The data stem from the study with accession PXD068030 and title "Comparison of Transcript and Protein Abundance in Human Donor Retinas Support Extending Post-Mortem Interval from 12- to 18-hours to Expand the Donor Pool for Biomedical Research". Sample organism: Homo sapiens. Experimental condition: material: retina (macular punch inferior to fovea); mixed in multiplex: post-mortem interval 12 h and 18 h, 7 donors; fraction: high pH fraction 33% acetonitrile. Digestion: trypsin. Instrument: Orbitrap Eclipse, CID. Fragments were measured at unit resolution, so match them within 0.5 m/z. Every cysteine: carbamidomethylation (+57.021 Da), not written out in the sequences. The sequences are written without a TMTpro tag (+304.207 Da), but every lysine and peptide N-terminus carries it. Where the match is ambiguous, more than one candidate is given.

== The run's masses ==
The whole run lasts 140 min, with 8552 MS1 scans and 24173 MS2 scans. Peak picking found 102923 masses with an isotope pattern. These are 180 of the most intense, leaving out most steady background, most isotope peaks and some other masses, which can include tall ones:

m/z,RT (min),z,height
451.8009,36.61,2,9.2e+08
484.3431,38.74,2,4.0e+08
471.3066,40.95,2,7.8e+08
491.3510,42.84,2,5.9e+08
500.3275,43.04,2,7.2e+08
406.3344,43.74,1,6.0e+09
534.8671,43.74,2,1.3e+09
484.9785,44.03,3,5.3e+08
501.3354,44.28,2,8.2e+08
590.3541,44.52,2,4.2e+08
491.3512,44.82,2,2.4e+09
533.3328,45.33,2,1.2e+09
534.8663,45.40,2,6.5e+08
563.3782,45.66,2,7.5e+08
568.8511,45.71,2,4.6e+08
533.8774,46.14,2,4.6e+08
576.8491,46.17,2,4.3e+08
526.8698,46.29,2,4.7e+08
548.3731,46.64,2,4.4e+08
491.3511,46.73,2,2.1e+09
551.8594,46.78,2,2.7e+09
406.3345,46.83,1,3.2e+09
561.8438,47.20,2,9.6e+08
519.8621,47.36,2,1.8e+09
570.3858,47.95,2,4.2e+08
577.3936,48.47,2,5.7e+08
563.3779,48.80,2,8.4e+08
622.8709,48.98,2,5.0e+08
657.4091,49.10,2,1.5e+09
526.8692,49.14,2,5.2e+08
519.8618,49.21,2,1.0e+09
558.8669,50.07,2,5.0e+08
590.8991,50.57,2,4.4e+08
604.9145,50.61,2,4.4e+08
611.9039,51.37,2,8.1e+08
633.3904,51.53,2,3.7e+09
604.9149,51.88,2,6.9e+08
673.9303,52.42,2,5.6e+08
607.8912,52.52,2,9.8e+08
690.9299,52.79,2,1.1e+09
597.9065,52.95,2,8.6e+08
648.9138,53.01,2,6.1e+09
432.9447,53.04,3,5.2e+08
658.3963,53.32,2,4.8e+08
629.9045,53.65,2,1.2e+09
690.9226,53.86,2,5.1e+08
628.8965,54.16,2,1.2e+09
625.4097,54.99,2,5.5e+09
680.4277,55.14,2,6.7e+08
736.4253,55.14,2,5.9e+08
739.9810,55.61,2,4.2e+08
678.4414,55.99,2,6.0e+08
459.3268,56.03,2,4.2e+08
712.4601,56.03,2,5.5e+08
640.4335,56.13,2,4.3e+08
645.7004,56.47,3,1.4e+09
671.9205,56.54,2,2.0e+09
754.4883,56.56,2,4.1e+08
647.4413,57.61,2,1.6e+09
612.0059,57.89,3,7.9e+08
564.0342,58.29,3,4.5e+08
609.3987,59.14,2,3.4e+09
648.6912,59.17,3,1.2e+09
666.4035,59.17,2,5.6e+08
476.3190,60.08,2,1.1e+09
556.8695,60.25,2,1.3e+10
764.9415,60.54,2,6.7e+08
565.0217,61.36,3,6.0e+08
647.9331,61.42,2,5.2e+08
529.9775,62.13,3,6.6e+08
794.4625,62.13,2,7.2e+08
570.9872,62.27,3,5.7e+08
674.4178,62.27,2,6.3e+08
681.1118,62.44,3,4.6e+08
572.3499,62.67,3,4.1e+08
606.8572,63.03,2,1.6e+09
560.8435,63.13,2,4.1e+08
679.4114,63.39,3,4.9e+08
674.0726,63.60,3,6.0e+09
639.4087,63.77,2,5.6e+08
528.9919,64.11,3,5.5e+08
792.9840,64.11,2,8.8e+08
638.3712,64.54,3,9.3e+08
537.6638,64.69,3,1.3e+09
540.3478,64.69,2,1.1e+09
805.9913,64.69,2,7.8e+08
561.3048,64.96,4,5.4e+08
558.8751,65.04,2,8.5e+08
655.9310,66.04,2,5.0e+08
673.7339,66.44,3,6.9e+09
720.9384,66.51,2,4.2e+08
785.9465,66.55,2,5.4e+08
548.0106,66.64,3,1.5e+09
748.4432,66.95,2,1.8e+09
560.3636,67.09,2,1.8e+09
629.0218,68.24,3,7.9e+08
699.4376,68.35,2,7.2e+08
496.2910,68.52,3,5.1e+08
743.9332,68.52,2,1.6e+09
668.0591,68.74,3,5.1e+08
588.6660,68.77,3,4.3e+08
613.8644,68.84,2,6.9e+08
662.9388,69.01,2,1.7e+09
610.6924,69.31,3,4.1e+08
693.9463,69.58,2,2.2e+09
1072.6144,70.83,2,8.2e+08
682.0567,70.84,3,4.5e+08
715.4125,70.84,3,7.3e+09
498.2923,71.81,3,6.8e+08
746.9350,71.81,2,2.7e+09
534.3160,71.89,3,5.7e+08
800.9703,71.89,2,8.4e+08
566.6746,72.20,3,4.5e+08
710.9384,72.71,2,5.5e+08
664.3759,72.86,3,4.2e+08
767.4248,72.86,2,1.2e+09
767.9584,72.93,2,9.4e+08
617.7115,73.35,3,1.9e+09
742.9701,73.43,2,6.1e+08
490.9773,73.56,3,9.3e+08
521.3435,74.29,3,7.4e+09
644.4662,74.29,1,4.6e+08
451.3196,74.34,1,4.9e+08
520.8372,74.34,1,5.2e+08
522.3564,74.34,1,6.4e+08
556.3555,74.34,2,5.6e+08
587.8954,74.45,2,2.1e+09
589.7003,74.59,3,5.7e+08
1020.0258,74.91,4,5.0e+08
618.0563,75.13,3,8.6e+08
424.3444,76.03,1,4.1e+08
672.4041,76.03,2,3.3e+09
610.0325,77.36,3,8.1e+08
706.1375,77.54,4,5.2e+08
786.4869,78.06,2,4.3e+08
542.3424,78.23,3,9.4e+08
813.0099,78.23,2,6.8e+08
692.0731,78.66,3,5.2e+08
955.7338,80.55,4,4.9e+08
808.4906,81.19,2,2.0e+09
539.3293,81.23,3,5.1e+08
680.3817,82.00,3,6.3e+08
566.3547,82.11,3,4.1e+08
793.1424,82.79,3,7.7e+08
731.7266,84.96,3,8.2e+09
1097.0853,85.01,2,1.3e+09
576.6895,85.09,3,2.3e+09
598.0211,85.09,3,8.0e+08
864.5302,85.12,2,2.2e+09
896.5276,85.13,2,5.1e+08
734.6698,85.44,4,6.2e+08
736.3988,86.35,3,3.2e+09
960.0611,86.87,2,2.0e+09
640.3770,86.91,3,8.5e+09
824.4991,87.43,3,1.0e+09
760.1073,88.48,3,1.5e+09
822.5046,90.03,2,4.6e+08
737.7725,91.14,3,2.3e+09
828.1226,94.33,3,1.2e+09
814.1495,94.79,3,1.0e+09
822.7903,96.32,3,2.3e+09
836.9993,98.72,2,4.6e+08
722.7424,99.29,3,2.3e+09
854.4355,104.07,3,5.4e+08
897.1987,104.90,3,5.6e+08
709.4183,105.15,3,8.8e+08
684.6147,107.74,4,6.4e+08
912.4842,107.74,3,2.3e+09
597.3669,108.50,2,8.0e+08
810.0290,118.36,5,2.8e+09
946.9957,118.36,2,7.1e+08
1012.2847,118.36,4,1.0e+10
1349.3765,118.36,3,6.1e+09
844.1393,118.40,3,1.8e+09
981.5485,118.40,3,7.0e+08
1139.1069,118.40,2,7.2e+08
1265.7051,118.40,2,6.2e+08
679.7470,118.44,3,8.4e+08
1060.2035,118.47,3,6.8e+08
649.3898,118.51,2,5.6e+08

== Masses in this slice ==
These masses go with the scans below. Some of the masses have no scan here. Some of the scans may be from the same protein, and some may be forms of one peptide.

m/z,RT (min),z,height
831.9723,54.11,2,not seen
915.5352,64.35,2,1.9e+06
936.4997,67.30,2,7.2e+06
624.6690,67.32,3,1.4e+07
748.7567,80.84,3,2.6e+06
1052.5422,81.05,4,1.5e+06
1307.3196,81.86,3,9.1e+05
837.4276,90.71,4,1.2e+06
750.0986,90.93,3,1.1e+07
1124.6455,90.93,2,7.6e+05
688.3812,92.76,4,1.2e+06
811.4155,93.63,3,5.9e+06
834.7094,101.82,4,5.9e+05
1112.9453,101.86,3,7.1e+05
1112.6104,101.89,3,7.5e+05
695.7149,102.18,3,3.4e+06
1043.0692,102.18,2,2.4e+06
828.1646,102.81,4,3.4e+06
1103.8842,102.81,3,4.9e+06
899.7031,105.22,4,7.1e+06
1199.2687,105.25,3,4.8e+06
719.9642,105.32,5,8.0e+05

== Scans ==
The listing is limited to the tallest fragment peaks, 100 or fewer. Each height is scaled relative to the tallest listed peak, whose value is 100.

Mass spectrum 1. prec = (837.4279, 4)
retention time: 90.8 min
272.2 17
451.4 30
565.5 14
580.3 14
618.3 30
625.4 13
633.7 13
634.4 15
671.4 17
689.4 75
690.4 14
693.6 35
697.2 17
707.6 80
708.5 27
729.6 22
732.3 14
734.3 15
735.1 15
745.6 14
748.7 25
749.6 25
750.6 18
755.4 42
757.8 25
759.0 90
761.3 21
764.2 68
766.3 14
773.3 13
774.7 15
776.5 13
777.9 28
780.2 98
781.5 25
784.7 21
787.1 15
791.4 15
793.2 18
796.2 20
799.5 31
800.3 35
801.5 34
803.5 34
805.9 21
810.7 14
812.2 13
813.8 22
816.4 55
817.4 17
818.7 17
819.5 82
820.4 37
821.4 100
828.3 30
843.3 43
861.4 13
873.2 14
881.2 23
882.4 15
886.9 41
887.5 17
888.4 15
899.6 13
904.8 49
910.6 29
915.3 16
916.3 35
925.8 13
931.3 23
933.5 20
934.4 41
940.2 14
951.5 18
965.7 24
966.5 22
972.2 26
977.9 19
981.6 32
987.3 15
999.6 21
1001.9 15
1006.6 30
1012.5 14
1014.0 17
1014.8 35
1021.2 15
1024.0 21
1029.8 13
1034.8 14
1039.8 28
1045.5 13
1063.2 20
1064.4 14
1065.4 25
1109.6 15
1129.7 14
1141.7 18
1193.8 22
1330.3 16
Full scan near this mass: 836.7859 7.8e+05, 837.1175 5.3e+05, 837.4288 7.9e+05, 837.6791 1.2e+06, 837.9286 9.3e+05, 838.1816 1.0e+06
Peak labels:
| m/z | ion |
|---|---|
| 272.2 | y(2) +PR |
| 618.3 | y(5) +ACD |
| 689.4 | y(6) +A |
| 951.5 | y(8) +MM |
| 1065.4 | y(9) +N |
| 749.6 | y(10)++ +K |
| 916.3 | y(13)++ +FDA |
| 981.6 | y(14)++ +M |
| 1045.5 | y(15)++ +Q |
| 1109.6 | y(16)++ +Q |
| 886.9 | y(20)+++ |
| 1129.7 | b(8) |
| 925.8 | b(14)++ |
| 1141.7 | b(15)++ +K |
| 671.4 | b(4)-H2O or y(6)-H2O |
| 690.4 | y(6) isotope |
Match: ALTVPELTQQMFDAKNMMAACDPR 0.98
From: Tubulin beta-4B chain (TUBB4B, P68371) (or a close relative)

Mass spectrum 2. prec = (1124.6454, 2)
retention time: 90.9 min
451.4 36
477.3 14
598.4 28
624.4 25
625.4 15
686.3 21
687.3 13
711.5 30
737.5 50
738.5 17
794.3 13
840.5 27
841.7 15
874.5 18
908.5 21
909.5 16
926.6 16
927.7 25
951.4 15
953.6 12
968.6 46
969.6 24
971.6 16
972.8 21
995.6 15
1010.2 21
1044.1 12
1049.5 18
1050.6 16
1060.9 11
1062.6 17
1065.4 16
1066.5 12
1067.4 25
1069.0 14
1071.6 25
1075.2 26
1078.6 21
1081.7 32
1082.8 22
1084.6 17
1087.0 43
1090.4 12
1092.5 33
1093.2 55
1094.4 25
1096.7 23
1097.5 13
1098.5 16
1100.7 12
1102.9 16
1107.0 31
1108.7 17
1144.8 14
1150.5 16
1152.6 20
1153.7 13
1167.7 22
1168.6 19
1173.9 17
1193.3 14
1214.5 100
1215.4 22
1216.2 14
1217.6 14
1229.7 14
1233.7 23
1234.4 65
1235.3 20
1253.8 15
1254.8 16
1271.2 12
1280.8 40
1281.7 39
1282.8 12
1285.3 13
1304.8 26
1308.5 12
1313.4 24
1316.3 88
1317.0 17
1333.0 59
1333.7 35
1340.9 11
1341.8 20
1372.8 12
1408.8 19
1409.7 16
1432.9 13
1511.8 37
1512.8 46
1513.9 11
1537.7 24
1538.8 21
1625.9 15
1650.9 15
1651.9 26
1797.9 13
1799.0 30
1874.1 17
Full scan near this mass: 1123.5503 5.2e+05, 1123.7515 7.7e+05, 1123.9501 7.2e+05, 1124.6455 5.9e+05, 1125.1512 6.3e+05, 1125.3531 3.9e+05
Peak labels:
| m/z | ion |
|---|---|
| 451.4 | y(1) +K |
| 598.4 | y(2) +F |
| 711.5 | y(3) +L |
| 840.5 | y(4) +E |
| 968.6 | y(5) +Q |
| 1081.7 | y(6) +I |
| 1152.6 | y(7) +A |
| 1253.8 | y(8) +T |
| 1340.9 | y(9) +S |
| 1511.8 | y(11) +GN |
| 477.3 | b(2) +AT |
| 624.4 | b(3) +F |
| 737.5 | b(4) +I |
| 908.5 | b(6) +GN |
| 995.6 | b(7) +S |
| 1096.7 | b(8) +T |
| 1167.7 | b(9) +A |
| 1280.8 | b(10) +I |
| 1408.8 | b(11) +Q |
| 1650.9 | b(13) +EL |
| 1797.9 | b(14) +F |
| 1078.6 | b(8)-H2O |
| 738.5 | b(4) isotope |
| 841.7 | y(4) isotope |
| 969.6 | y(5) isotope |
| 1082.8 | y(6) isotope |
| 1097.5 | b(8) isotope |
| 1153.7 | y(7) isotope |
| 1168.6 | b(9) isotope |
| 1281.7 | b(10) isotope |
| 1409.7 | b(11) isotope |
Match: ATFIGNSTAIQELFK 0.99
From: Tubulin beta-4B chain (TUBB4B, P68371) (or a close relative)

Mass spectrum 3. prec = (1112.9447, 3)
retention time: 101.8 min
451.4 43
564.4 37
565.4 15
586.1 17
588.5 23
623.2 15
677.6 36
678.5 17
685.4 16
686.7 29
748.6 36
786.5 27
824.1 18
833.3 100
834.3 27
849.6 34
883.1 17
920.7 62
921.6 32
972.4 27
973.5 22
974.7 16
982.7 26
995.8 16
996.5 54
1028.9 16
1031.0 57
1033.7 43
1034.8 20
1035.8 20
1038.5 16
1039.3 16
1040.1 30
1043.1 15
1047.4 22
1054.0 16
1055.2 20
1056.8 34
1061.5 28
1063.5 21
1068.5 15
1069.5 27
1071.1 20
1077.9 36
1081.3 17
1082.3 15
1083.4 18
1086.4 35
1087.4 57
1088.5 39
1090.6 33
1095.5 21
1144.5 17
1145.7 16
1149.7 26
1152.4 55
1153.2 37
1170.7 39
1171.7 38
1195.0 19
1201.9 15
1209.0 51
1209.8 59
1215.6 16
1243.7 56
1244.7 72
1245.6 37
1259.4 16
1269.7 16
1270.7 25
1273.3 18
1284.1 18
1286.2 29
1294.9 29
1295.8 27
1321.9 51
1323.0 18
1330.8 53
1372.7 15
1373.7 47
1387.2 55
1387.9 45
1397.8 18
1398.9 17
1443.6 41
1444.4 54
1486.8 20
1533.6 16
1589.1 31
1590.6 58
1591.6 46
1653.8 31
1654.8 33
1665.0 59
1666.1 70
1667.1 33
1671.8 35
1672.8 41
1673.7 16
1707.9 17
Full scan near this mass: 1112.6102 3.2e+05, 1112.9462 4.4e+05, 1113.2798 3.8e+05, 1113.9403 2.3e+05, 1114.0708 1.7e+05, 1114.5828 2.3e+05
Peak labels:
| m/z | ion |
|---|---|
| 451.4 | y(1) +K |
| 564.4 | y(2) +L |
| 677.6 | y(3) +I |
| 748.6 | y(4) +A |
| 849.6 | y(5) +T |
| 920.7 | y(6) +A |
| 1033.7 | y(7) +L |
| 1170.7 | y(8) +H |
| 586.1 | y(8)++ |
| 1397.8 | y(11) +GAV |
| 1665.0 | y(14) +PVA |
| 833.3 | y(14)++ |
| 982.7 | y(17)++ +ISV |
| 1047.4 | y(18)++ +E |
| 685.4 | b(3) +CGY |
| 786.5 | b(4) +T |
| 972.4 | b(6) +GE |
| 1087.4 | b(7) +D |
| 1144.5 | b(8) +G |
| 1372.7 | b(10) +VE |
| 1671.8 | b(13) +ISV |
| 1152.4 | b(20)++ |
| 1209.0 | b(21)++ +L |
| 1294.9 | b(23)++ +AT |
| 1387.2 | b(25)++ +AI |
| 1443.6 | b(26)++ +L |
| 1069.5 | b(7)-H2O |
| 1215.6 | a(9) |
| 565.4 | y(2) isotope |
| 678.5 | y(3) isotope |
| 921.6 | y(6) isotope |
| 1034.8 | y(7) isotope |
| 1088.5 | b(7) isotope |
| 1398.9 | y(11) isotope |
| 1666.1 | y(14) isotope |
| 1672.8 | b(13) isotope |
Match: CGYTGEDGVEISVPVAGAVHLATAILK with an M+1 precursor 0.99
From: Aminomethyltransferase, mitochondrial (AMT, P48728)

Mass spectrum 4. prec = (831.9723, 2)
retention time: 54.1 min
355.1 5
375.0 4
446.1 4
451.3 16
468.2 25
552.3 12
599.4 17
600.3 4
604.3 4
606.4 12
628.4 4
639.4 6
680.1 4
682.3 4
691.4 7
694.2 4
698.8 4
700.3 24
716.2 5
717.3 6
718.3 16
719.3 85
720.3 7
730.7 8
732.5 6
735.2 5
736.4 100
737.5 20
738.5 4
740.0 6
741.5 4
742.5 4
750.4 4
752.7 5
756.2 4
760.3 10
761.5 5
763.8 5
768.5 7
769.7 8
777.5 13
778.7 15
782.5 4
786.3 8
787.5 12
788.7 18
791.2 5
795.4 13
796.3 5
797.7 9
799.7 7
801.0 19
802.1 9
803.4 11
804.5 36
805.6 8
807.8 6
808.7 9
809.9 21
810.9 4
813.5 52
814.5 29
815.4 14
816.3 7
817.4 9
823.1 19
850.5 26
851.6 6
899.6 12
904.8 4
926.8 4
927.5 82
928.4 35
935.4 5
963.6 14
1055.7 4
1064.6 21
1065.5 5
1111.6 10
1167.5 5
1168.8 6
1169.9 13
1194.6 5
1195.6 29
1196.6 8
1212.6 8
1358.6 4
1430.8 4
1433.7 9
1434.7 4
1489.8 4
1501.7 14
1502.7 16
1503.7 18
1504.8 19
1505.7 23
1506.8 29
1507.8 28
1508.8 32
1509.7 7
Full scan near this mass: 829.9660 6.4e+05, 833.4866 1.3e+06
Peak labels:
| m/z | ion |
|---|---|
| 451.3 | y(1) +K |
| 552.3 | y(2) +T |
| 639.4 | y(3) +S |
| 736.4 | y(4) +P |
| 850.5 | y(5) +N |
| 963.6 | y(6) +L |
| 1064.6 | y(7) +T |
| 468.2 | b(1) +Y |
| 599.4 | b(2) +M |
| 700.3 | b(3) +T |
| 813.5 | b(4) +L |
| 927.5 | b(5) +N |
| 1111.6 | b(7) +PS |
| 1212.6 | b(8) +T |
| 682.3 | b(3)-H2O |
| 795.4 | b(4)-H2O |
| 1194.6 | b(8)-H2O |
| 1195.6 | y(8) or b(8)-NH3 |
| 823.1 | precursor-H2O++ |
| 600.3 | b(2) isotope |
| 737.5 | y(4) isotope |
| 796.3 | b(4)-H2O isotope |
| 814.5 | b(4) isotope |
| 851.6 | y(5) isotope |
| 928.4 | b(5) isotope |
| 1065.5 | y(7) isotope |
Match: YMTLNPSTK 0.99
From: Tyrosine-protein kinase BAZ1B (BAZ1B, Q9UIG0)

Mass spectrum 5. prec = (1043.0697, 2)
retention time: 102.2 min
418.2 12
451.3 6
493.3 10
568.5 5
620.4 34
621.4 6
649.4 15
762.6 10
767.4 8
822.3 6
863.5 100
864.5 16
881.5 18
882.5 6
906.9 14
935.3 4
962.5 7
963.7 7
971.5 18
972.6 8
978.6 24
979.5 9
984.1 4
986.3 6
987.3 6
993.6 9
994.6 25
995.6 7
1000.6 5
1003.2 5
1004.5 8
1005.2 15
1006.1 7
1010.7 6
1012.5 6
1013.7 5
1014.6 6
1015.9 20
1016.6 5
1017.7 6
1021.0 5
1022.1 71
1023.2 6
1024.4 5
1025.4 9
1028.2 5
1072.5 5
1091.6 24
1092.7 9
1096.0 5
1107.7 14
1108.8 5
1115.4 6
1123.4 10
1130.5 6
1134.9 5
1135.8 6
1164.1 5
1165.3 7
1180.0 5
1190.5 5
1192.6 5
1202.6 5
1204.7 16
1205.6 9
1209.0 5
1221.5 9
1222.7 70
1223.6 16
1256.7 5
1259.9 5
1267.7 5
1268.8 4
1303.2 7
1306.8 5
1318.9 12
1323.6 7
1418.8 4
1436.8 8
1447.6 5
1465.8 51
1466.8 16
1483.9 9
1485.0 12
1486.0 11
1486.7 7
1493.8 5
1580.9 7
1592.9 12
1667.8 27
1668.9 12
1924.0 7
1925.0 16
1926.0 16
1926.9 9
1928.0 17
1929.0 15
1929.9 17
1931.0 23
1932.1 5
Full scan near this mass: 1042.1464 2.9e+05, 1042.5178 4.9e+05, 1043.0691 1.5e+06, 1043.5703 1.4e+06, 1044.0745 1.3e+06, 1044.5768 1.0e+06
Peak labels:
| m/z | ion |
|---|---|
| 493.3 | y(5) |
| 649.4 | y(7) +GV |
| 762.6 | y(8) +L |
| 863.5 | y(9) +T |
| 978.6 | y(10) +D |
| 1091.6 | y(11) +I |
| 1204.7 | y(12) +I |
| 1318.9 | y(13) +N |
| 1465.8 | y(14) +F |
| 1580.9 | y(15) +D |
| 1667.8 | y(16) +S |
| 620.4 | b(3) +LSD |
| 767.4 | b(4) +F |
| 881.5 | b(5) +N |
| 994.6 | b(6) +I |
| 1107.7 | b(7) +I |
| 1222.7 | b(8) +D |
| 1323.6 | b(9) +T |
| 1436.8 | b(10) +L |
| 1493.8 | b(11) +G |
| 1592.9 | b(12) +V |
| 1306.8 | b(9)-NH3 |
| 1418.8 | b(10)-H2O |
| 418.2 | b(1) or y(4)-H2O |
| 621.4 | b(3) isotope |
| 882.5 | b(5) isotope |
| 979.5 | y(10) isotope |
| 995.6 | b(6) isotope |
| 1092.7 | y(11) isotope |
| 1108.8 | b(7) isotope |
| 1205.6 | y(12) isotope |
| 1223.6 | b(8) isotope |
| 1466.8 | y(14) isotope |
| 1668.9 | y(16) isotope |
Match: LSDFNIIDTLGVGGFGR 0.99
From: cGMP-dependent protein kinase 1 (PRKG1, Q13976)

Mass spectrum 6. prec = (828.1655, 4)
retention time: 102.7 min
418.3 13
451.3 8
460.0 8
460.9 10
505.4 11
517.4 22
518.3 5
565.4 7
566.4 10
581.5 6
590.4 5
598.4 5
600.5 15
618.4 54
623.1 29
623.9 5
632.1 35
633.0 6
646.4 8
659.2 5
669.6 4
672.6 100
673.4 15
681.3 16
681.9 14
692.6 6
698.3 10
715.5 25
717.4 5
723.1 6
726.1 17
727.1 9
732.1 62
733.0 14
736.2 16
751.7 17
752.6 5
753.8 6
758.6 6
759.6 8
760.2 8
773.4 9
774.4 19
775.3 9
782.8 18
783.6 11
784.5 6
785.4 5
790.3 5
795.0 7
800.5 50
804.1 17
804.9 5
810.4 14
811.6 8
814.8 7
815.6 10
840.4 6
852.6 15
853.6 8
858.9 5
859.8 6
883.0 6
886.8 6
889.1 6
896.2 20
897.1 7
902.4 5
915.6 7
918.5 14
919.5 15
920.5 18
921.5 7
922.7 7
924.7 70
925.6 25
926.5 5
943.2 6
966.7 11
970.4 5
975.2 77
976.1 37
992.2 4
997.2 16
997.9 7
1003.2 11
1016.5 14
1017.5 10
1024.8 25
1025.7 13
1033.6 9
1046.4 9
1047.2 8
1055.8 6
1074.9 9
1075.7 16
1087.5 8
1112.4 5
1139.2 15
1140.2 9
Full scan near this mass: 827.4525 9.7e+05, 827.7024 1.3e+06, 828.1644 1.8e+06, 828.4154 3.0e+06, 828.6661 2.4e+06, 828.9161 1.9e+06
Peak labels:
| m/z | ion |
|---|---|
| 517.4 | y(4) |
| 646.4 | y(5) +E |
| 717.4 | y(6) +A |
| 774.4 | y(7) +G |
| 1016.5 | y(9) +NQ |
| 1087.5 | y(10) +A |
| 758.6 | y(14)++ |
| 852.6 | y(16)++ +GM |
| 896.2 | y(17)++ +S |
| 924.7 | y(18)++ +G |
| 975.2 | y(19)++ +T |
| 1024.8 | y(20)++ +V |
| 1139.2 | y(22)++ +QT |
| 773.4 | b(4) |
| 920.5 | b(5) +F |
| 1033.6 | b(6) +L |
| 632.1 | b(8)++ +QT |
| 732.1 | b(10)++ +VT |
| 518.3 | y(4) isotope |
| 775.3 | y(7) isotope |
| 921.5 | b(5) isotope |
| 1017.5 | y(9) isotope |
Match: SYFAFLQTVTGSGMSEVIANQGAENVER 0.99
From: Exportin-T (XPOT, O43592)

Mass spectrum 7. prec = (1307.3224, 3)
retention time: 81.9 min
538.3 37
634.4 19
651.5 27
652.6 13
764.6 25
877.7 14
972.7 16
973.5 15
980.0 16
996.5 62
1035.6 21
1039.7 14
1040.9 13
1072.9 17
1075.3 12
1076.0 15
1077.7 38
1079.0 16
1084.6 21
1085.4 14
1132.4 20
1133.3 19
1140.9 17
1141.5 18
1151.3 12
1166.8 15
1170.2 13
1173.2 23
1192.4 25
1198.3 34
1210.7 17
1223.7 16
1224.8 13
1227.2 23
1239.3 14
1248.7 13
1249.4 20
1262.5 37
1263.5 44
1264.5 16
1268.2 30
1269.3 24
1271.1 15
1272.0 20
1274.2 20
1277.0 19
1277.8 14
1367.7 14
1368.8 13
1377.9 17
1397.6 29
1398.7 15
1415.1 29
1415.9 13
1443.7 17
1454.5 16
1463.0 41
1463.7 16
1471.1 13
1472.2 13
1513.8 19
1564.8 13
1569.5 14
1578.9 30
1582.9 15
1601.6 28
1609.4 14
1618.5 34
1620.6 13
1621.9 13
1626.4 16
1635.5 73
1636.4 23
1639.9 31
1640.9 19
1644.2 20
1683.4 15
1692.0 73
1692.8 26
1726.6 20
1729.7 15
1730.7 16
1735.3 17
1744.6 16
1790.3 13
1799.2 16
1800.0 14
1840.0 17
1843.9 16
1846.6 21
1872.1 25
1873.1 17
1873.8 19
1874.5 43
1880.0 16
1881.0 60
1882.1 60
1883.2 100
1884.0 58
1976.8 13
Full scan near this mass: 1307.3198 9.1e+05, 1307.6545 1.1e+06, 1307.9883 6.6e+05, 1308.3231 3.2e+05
Peak labels:
| m/z | ion |
|---|---|
| 538.3 | y(2) +SK |
| 651.5 | y(3) +I |
| 764.6 | y(4) +L |
| 877.7 | y(5) +L |
| 1035.6 | y(7) +GT |
| 1166.8 | y(8) +M |
| 1223.7 | y(9) +G |
| 1367.7 | y(11) +GS |
| 1582.9 | y(14) +GGT |
| 1639.9 | y(15) +G |
| 1840.0 | y(17) +SL |
| 1039.7 | y(19)++ +TH |
| 1262.5 | y(23)++ |
| 1463.0 | y(26)++ +CLQ |
| 634.4 | b(3) +EAE |
| 996.5 | b(6) +SCD |
| 1397.6 | b(9) +CLQ |
| 1601.6 | b(11) +GF |
| 1729.7 | b(12) +Q |
| 1084.6 | b(16)++ |
| 1198.3 | b(19)++ +LGG |
| 1377.9 | b(24)++ |
| 1578.9 | b(28)++ |
| 1635.5 | b(29)++ +L |
| 1692.0 | b(30)++ +I |
| 1735.3 | b(31)++ +S |
| 1564.8 | y(14)-H2O |
| 1268.2 | b(21)-H2O++ |
| 1626.4 | b(29)-H2O++ |
| 652.6 | y(3) isotope |
| 1224.8 | y(9) isotope |
| 1368.8 | y(11) isotope |
| 1398.7 | b(9) isotope |
| 1640.9 | y(15) isotope |
| 1730.7 | b(12) isotope |
Match: EAESCDCLQGFQLTHSLGGGTGSGMGTLLISK 0.75; alternatively EAESCDCLQGFQLTHSLGGGTGSGMGTLLLSK 0.25
These differ only by I and L, which have the same mass.
From: Tubulin beta-4B chain (TUBB4B, P68371) (or a close relative)

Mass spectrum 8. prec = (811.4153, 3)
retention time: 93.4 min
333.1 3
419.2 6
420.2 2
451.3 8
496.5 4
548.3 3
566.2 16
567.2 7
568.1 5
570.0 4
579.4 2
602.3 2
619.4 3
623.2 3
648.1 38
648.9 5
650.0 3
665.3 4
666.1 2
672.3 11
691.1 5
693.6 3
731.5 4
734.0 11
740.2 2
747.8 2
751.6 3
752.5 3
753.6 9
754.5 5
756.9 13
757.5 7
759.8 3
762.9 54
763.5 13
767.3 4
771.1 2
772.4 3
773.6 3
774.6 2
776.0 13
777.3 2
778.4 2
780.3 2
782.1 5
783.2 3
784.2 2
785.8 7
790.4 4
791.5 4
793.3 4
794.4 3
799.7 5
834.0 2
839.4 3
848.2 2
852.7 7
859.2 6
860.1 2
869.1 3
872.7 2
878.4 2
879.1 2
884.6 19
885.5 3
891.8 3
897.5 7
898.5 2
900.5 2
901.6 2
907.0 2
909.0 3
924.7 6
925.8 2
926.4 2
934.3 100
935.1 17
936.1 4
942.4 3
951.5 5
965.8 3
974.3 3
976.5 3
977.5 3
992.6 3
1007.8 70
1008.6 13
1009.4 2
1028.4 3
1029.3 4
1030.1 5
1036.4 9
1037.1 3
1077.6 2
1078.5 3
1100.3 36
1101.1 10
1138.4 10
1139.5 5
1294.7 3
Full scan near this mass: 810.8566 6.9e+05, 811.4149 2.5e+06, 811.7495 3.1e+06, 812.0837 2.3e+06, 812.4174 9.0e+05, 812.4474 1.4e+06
Peak labels:
| m/z | ion |
|---|---|
| 419.2 | y(5) |
| 566.2 | y(6) +F |
| 665.3 | y(7) +V |
| 926.4 | y(9) +NF |
| 878.4 | b(6) |
| 753.6 | b(11)++ |
| 884.6 | b(13)++ +NF |
| 934.3 | b(14)++ +V |
| 1007.8 | b(15)++ +F |
| 1036.4 | b(16)++ +G |
| 1100.3 | b(17)++ +Q |
| 648.1 | y(12)++ or b(9)++ |
| 1138.4 | y(11) or b(8) |
| 420.2 | y(5) isotope |
| 567.2 | y(6) isotope |
| 666.1 | y(7) isotope |
Match: SGPFGQIFRPDNFVFGQSGA 0.99
From: Tubulin beta-4B chain (TUBB4B, P68371) (or a close relative)

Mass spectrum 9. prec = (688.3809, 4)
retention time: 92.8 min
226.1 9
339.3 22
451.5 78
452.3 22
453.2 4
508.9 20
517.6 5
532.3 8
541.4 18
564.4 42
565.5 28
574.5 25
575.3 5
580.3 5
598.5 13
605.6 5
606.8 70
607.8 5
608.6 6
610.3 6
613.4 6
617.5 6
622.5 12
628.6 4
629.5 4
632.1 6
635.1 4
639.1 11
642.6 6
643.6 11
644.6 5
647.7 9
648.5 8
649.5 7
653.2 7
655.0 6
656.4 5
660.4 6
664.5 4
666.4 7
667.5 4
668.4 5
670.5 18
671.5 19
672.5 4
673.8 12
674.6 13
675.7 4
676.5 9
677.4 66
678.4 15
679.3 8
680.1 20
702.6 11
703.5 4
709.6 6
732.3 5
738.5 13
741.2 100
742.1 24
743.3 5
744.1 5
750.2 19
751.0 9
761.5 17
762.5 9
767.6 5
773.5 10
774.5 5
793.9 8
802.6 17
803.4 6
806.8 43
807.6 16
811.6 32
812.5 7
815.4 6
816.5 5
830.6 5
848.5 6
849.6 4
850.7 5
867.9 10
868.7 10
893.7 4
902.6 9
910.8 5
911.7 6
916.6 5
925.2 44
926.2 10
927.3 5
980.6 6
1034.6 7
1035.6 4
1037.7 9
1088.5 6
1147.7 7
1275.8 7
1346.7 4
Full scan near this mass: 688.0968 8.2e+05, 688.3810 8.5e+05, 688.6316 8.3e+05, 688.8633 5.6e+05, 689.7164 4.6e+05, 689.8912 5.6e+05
Peak labels:
| m/z | ion |
|---|---|
| 451.5 | y(1) +K |
| 226.1 | y(1)++ |
| 580.3 | y(2) +E |
| 677.4 | y(3) +P |
| 339.3 | y(3)++ |
| 902.6 | y(5) +PQ |
| 508.9 | y(6)++ +N |
| 639.1 | y(8)++ +M(+15.99)L |
| 738.5 | y(10)++ +AQ |
| 761.5 | b(4) |
| 848.5 | b(5) +S |
| 1034.6 | b(6) +W |
| 1147.7 | b(7) +L |
| 574.5 | b(7)++ |
| 1275.8 | b(8) +Q |
| 1346.7 | b(9) +A |
| 673.8 | b(9)++ |
| 811.6 | b(11)++ +QM(+15.99) |
| 867.9 | b(12)++ +L |
| 925.2 | b(13)++ +N |
| 1037.7 | b(15)++ +PQ |
| 830.6 | b(5)-H2O |
| 802.6 | y(11)++ or b(11)-H2O++ |
| 452.3 | y(1) isotope |
| 678.4 | y(3) isotope |
| 762.5 | b(4) isotope |
| 1035.6 | b(6) isotope |
Match: ETLISWLQAQM(+15.99)LNPQPEK 0.99
From: Exportin-T (XPOT, O43592)

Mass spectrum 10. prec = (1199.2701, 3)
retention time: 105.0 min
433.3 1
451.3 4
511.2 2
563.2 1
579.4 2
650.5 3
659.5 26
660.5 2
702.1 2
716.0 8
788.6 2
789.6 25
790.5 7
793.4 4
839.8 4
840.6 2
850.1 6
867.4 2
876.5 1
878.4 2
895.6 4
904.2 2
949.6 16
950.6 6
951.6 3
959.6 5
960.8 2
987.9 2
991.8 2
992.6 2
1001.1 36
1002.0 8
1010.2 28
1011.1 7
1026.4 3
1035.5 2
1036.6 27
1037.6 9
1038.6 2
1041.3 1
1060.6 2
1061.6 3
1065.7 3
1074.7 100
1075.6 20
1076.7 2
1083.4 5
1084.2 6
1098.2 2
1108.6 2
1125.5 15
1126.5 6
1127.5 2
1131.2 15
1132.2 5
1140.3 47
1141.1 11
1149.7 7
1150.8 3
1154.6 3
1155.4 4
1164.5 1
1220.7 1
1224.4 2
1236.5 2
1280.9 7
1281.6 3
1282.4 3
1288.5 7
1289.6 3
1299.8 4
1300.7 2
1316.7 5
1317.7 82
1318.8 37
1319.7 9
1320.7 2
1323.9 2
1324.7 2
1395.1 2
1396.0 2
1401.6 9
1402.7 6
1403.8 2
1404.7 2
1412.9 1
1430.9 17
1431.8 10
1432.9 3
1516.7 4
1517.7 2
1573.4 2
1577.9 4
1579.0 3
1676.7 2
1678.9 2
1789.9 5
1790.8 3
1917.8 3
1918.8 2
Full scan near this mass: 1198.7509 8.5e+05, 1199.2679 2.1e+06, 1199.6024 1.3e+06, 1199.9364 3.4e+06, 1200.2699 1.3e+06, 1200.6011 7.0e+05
Peak labels:
| m/z | ion |
|---|---|
| 451.3 | y(1) +K |
| 579.4 | y(2) +Q |
| 789.6 | y(4) +PL |
| 949.6 | y(5) +C |
| 1036.6 | y(6) +S |
| 1149.7 | y(7) +L |
| 1220.7 | y(8) +A |
| 1317.7 | y(9) +P |
| 659.5 | y(9)++ |
| 1430.9 | y(10) +L |
| 716.0 | y(10)++ |
| 1577.9 | y(11) +F |
| 1678.9 | y(12) +T |
| 904.2 | y(13)++ +Q |
| 1098.2 | y(16)++ +DCL |
| 1154.6 | y(17)++ +L |
| 1026.4 | b(6) |
| 1125.5 | b(7) +V |
| 1288.5 | b(8) +Y |
| 1401.6 | b(9) +L |
| 1516.7 | b(10) +D |
| 1676.7 | b(11) +C |
| 1789.9 | b(12) +L |
| 1917.8 | b(13) +Q |
| 959.6 | b(13)++ |
| 1010.2 | b(14)++ +T |
| 1083.4 | b(15)++ +F |
| 1140.3 | b(16)++ +L |
| 1280.9 | b(19)++ +PAL |
| 1299.8 | y(9)-H2O |
| 793.4 | b(4)-NH3 |
| 1001.1 | b(14)-H2O++ |
| 1074.7 | b(15)-H2O++ |
| 1131.2 | b(16)-H2O++ |
| 790.5 | y(4) isotope |
| 1037.6 | y(6) isotope |
| 1126.5 | b(7) isotope |
| 1150.8 | y(7) isotope |
| 1289.6 | b(8) isotope |
| 1318.8 | y(9) isotope |
| 1402.7 | b(9) isotope |
| 1431.8 | y(10) isotope |
| 1517.7 | b(10) isotope |
| 1579.0 | y(11) isotope |
| 1790.8 | b(12) isotope |
| 1918.8 | b(13) isotope |
Match: QCGCSEVYLDCLQTFLPALSCPLQK 0.99
From: Exportin-T (XPOT, O43592)

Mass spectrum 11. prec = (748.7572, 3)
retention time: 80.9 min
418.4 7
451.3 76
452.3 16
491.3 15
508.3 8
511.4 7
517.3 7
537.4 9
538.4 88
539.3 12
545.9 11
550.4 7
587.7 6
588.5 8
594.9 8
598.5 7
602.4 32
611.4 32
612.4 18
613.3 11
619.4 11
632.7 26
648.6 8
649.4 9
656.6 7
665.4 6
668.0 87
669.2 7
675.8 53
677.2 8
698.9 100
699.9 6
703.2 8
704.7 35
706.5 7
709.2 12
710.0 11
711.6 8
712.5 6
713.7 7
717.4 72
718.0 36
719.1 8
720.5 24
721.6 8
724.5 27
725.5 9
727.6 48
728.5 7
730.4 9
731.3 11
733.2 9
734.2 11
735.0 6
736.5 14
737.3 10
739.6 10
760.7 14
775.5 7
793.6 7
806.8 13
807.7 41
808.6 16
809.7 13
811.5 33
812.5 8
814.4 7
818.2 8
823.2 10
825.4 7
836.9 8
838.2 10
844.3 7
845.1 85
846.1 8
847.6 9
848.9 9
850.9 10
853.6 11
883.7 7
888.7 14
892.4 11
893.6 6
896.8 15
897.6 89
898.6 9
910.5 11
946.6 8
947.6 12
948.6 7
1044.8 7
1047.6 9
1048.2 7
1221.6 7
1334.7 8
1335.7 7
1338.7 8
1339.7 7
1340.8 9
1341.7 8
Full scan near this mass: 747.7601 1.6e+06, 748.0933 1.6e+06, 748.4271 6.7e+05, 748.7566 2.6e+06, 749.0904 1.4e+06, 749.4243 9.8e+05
Peak labels:
| m/z | ion |
|---|---|
| 451.3 | y(1) +K |
| 538.4 | y(2) +S |
| 724.5 | y(3) +W |
| 811.5 | y(4) +S |
| 910.5 | y(5) +V |
| 704.7 | y(10)++ |
| 418.4 | b(1) +L |
| 517.3 | b(2) +V |
| 511.4 | b(7)++ |
| 1221.6 | b(9) +SL |
| 611.4 | b(9)++ |
| 1334.7 | b(10) +I |
| 668.0 | b(10)++ |
| 717.4 | b(11)++ +V |
| 897.6 | b(14)++ +SWS |
| 706.5 | y(3)-H2O |
| 793.6 | y(4)-H2O |
| 545.9 | b(8)-H2O++ |
| 602.4 | b(9)-H2O++ |
| 845.1 | b(13)-H2O++ |
| 888.7 | b(14)-H2O++ |
| 452.3 | y(1) isotope |
| 539.3 | y(2) isotope |
| 725.5 | y(3) isotope |
| 812.5 | y(4) isotope |
| 1335.7 | b(10) isotope |
Match: LVN(+0.98)GM(+15.99)GQSLIVSWSK 0.95
From: Exportin-T (XPOT, O43592)

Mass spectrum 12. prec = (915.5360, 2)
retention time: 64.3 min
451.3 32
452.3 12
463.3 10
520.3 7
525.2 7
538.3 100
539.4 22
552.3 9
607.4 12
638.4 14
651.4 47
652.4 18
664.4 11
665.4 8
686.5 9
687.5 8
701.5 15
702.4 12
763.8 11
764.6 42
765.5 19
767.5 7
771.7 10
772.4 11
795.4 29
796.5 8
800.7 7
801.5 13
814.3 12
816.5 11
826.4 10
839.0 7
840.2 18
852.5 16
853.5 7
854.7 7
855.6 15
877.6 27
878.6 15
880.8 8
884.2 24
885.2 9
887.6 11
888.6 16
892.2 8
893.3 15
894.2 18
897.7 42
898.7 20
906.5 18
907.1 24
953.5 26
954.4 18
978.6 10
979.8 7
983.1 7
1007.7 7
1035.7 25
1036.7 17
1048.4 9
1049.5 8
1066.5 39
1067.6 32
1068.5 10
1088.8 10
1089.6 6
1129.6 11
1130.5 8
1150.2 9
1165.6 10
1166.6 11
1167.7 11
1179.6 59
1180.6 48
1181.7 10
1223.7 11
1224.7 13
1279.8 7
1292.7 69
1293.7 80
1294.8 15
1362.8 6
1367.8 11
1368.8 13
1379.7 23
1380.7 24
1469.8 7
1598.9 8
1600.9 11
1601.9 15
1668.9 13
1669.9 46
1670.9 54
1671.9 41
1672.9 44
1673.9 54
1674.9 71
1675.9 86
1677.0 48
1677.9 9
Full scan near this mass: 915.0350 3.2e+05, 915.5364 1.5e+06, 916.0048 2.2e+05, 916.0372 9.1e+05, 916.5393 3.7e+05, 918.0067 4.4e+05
Peak labels:
| m/z | ion |
|---|---|
| 451.3 | y(1) +K |
| 538.3 | y(2) +S |
| 651.4 | y(3) +I |
| 764.6 | y(4) +L |
| 877.6 | y(5) +L |
| 978.6 | y(6) +T |
| 1035.7 | y(7) +G |
| 1166.6 | y(8) +M |
| 1223.7 | y(9) +G |
| 1367.8 | y(11) +GS |
| 463.3 | b(2) +GT |
| 607.4 | b(4) +GS |
| 664.4 | b(5) +G |
| 795.4 | b(6) +M |
| 852.5 | b(7) +G |
| 953.5 | b(8) +T |
| 1066.5 | b(9) +L |
| 1179.6 | b(10) +L |
| 1292.7 | b(11) +I |
| 1379.7 | b(12) +S |
| 1293.7 | y(10)-NH3 |
| 1362.8 | b(12)-NH3 |
| 767.5 | a(6) |
| 906.5 | precursor-H2O++ |
| 452.3 | y(1) isotope |
| 539.4 | y(2) isotope |
| 652.4 | y(3) isotope |
| 765.5 | y(4) isotope |
| 796.5 | b(6) isotope |
| 853.5 | b(7) isotope |
| 878.6 | y(5) isotope |
| 954.4 | b(8) isotope |
| 979.8 | y(6) isotope |
| 1036.7 | y(7) isotope |
| 1067.6 | b(9) isotope |
| 1180.6 | b(10) isotope |
| 1294.8 | y(10)-NH3 isotope |
| 1380.7 | b(12) isotope |
Match: GTGSGMGTLLISK 0.50; alternatively GTGSGMGTLLLSK 0.50
These differ only by I and L, which have the same mass.
From: Tubulin beta-4B chain (TUBB4B, P68371) (or a close relative)

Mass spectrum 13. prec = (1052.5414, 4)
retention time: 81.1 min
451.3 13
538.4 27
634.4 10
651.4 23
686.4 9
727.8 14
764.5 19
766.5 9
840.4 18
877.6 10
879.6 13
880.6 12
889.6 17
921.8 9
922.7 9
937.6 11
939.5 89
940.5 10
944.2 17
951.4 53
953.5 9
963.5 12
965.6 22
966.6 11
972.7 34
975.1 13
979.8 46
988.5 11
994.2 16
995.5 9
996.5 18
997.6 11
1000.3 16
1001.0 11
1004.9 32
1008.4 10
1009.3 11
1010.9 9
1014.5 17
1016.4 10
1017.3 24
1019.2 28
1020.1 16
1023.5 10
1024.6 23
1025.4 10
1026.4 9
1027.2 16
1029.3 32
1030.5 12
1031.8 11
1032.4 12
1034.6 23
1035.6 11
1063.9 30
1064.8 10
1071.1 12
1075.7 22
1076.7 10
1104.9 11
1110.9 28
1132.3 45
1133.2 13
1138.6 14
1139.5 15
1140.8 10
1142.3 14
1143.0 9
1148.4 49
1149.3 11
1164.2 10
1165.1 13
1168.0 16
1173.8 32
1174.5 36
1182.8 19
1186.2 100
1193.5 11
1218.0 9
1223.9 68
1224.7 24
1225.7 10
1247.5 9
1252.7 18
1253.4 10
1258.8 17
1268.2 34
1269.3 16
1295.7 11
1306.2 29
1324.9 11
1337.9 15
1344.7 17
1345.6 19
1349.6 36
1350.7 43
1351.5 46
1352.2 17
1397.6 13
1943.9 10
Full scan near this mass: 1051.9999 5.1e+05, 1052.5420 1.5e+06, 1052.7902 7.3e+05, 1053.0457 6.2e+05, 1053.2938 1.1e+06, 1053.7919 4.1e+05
Peak labels:
| m/z | ion |
|---|---|
| 877.6 | y(14)++ |
| 979.8 | y(26)+++ |
| 634.4 | b(3) +EAE |
| 996.5 | b(6) +SCD |
| 1397.6 | b(9) +CLQ |
| 1943.9 | b(14) |
| 972.7 | b(14)++ |
| 1349.6 | b(23)++ |
| 1268.2 | b(21)-H2O++ |
| 997.6 | b(6) isotope |
Match: EAESCDCLQGFQLTHSLGGGTGSGM(+15.99)GTLLISKIR with an M+2 precursor 0.25; alternatively EAESCDCLQGFQLTHSLGGGTGSGM(+15.99)GTLLLSKIR with an M+2 precursor 0.25
These differ only by I and L, which have the same mass.
From: Tubulin beta-4B chain (TUBB4B, P68371) (or a close relative), if the peptide is right

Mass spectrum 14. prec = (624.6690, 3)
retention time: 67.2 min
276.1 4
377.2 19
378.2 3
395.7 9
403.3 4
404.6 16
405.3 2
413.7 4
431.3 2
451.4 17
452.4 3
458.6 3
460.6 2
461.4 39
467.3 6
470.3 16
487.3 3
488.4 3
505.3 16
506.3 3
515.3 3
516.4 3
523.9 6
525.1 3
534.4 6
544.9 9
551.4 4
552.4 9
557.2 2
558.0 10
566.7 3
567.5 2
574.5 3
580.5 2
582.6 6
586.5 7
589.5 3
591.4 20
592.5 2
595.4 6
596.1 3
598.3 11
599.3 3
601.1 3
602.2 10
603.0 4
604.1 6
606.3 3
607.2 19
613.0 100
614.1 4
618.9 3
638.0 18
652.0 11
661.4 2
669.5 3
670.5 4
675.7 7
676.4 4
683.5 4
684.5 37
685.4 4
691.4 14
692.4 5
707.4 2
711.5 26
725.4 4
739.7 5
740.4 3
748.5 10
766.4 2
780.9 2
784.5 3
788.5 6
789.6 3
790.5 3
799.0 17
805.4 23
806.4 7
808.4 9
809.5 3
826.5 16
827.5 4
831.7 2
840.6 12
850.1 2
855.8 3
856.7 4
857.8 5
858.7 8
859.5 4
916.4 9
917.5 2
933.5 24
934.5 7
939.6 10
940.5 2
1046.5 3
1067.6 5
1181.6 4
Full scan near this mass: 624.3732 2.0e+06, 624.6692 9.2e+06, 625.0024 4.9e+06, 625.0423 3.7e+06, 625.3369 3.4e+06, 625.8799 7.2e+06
Peak labels:
| m/z | ion |
|---|---|
| 377.2 | y(3) +TTR |
| 505.3 | y(4) +Q |
| 691.4 | y(5) +W |
| 805.4 | y(6) +N |
| 403.3 | y(6)++ |
| 933.5 | y(7) +Q |
| 467.3 | y(7)++ |
| 1046.5 | y(8) +L |
| 523.9 | y(8)++ |
| 661.4 | y(11)++ +SST |
| 551.4 | b(2) +VF |
| 725.4 | b(4) +SS |
| 826.5 | b(5) +T |
| 939.6 | b(6) +L |
| 470.3 | b(6)++ |
| 1067.6 | b(7) +Q |
| 1181.6 | b(8) +N |
| 591.4 | b(8)++ |
| 684.5 | b(9)++ +W |
| 748.5 | b(10)++ +Q |
| 799.0 | b(11)++ +T |
| 487.3 | y(4)-H2O |
| 916.4 | y(7)-NH3 |
| 707.4 | b(4)-H2O |
| 808.4 | b(5)-H2O |
| 461.4 | b(6)-H2O++ |
| 840.6 | b(12)-H2O++ |
| 378.2 | y(3) isotope |
| 506.3 | y(4) isotope |
| 692.4 | y(5) isotope |
| 806.4 | y(6) isotope |
| 809.5 | b(5)-H2O isotope |
| 827.5 | b(5) isotope |
| 917.5 | y(7)-NH3 isotope |
| 934.5 | y(7) isotope |
| 940.5 | b(6) isotope |
Match: VFSSTLQNWQTTR 0.99
From: Exportin-T (XPOT, O43592)

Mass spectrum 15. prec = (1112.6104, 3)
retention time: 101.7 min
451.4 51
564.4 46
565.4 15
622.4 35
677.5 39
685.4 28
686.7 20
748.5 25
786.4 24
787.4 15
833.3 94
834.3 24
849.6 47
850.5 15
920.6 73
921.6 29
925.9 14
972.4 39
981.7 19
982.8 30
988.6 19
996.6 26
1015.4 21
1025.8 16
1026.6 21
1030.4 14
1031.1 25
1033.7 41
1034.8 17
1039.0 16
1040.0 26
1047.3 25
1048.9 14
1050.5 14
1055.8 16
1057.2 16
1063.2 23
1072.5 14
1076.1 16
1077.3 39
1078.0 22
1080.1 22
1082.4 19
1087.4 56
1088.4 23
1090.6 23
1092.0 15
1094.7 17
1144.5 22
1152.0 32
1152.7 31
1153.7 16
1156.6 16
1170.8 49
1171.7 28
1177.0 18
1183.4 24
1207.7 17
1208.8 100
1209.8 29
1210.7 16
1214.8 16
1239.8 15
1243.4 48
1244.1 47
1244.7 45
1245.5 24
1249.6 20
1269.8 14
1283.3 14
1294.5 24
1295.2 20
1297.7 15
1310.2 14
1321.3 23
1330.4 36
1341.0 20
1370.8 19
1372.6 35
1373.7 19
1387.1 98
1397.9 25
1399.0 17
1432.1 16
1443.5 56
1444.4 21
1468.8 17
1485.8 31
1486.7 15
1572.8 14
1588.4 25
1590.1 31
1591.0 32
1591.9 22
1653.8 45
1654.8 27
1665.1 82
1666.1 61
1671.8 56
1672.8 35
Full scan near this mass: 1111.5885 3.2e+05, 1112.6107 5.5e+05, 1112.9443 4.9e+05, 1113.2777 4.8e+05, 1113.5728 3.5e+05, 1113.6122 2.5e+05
Peak labels:
| m/z | ion |
|---|---|
| 451.4 | y(1) +K |
| 564.4 | y(2) +L |
| 677.5 | y(3) +I |
| 748.5 | y(4) +A |
| 849.6 | y(5) +T |
| 920.6 | y(6) +A |
| 1033.7 | y(7) +L |
| 1170.8 | y(8) +H |
| 1269.8 | y(9) +V |
| 1341.0 | y(10) +A |
| 1397.9 | y(11) +G |
| 1665.1 | y(14) +PVA |
| 833.3 | y(14)++ |
| 982.8 | y(17)++ +ISV |
| 1047.3 | y(18)++ +E |
| 685.4 | b(3) +CGY |
| 786.4 | b(4) +T |
| 972.4 | b(6) +GE |
| 1087.4 | b(7) +D |
| 1144.5 | b(8) +G |
| 1372.6 | b(10) +VE |
| 1485.8 | b(11) +I |
| 1572.8 | b(12) +S |
| 1671.8 | b(13) +V |
| 1152.0 | b(20)++ |
| 1208.8 | b(21)++ +L |
| 1330.4 | b(24)++ +ATA |
| 1387.1 | b(25)++ +I |
| 1443.5 | b(26)++ +L |
| 1321.3 | b(24)-H2O++ |
| 565.4 | y(2) isotope |
| 787.4 | b(4) isotope |
| 850.5 | y(5) isotope |
| 921.6 | y(6) isotope |
| 1034.8 | y(7) isotope |
| 1088.4 | b(7) isotope |
| 1171.7 | y(8) isotope |
| 1373.7 | b(10) isotope |
| 1399.0 | y(11) isotope |
| 1486.7 | b(11) isotope |
| 1666.1 | y(14) isotope |
| 1672.8 | b(13) isotope |
Match: CGYTGEDGVEISVPVAGAVHLATAILK 0.99
From: Aminomethyltransferase, mitochondrial (AMT, P48728)

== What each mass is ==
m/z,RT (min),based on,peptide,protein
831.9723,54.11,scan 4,YMTLNPSTK,BAZ1B
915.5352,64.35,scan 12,GTGSGMGTLLISK (I or L uncertain),TUBB4B (or a close relative)
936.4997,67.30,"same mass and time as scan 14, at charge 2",VFSSTLQNWQTTR,XPOT
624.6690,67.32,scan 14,VFSSTLQNWQTTR,XPOT
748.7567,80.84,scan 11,LVN(+0.98)GM(+15.99)GQSLIVSWSK,XPOT
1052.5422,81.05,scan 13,EAESCDCLQGFQLTHSLGGGTGSGM(+15.99)GTLLISKIR with an M+2 precursor (only a guess),"TUBB4B (or a close relative), if the peptide is right"
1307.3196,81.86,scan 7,EAESCDCLQGFQLTHSLGGGTGSGMGTLLISK (I or L uncertain),TUBB4B (or a close relative)
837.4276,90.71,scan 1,ALTVPELTQQMFDAKNMMAACDPR,TUBB4B (or a close relative)
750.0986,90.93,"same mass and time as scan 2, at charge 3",ATFIGNSTAIQELFK,TUBB4B (or a close relative)
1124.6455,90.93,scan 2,ATFIGNSTAIQELFK,TUBB4B (or a close relative)
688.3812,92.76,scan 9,ETLISWLQAQM(+15.99)LNPQPEK,XPOT
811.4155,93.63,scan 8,SGPFGQIFRPDNFVFGQSGA,TUBB4B (or a close relative)
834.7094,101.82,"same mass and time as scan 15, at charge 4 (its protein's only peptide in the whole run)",CGYTGEDGVEISVPVAGAVHLATAILK,AMT (rests on one peptide)
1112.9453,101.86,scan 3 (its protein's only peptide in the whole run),CGYTGEDGVEISVPVAGAVHLATAILK with an M+1 precursor,AMT (rests on one peptide)
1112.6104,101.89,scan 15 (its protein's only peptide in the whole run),CGYTGEDGVEISVPVAGAVHLATAILK,AMT (rests on one peptide)
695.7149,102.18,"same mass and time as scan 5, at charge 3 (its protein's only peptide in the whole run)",LSDFNIIDTLGVGGFGR,PRKG1 (rests on one peptide)
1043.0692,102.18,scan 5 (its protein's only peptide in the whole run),LSDFNIIDTLGVGGFGR,PRKG1 (rests on one peptide)
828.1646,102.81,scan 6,SYFAFLQTVTGSGMSEVIANQGAENVER,XPOT
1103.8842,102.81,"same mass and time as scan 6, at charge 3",SYFAFLQTVTGSGMSEVIANQGAENVER,XPOT
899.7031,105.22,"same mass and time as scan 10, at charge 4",QCGCSEVYLDCLQTFLPALSCPLQK,XPOT
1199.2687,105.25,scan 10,QCGCSEVYLDCLQTFLPALSCPLQK,XPOT
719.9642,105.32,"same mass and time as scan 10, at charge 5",QCGCSEVYLDCLQTFLPALSCPLQK,XPOT

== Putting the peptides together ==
- Scans 1, 2, 7, 8 and 12: 5 peptides of Tubulin beta-4B chain (TUBB4B, P68371). These scans cover residues 78-97, 123-154, 283-306 and 365-379 of its 445 residues. Each could also come from a close relative. Scan 13 may belong here too.
- Scans 6, 9, 10, 11 and 14: 5 peptides of Exportin-T (XPOT, O43592). These scans cover residues 81-98, 294-308, 430-442, 673-697 and 797-824 of its 962 residues.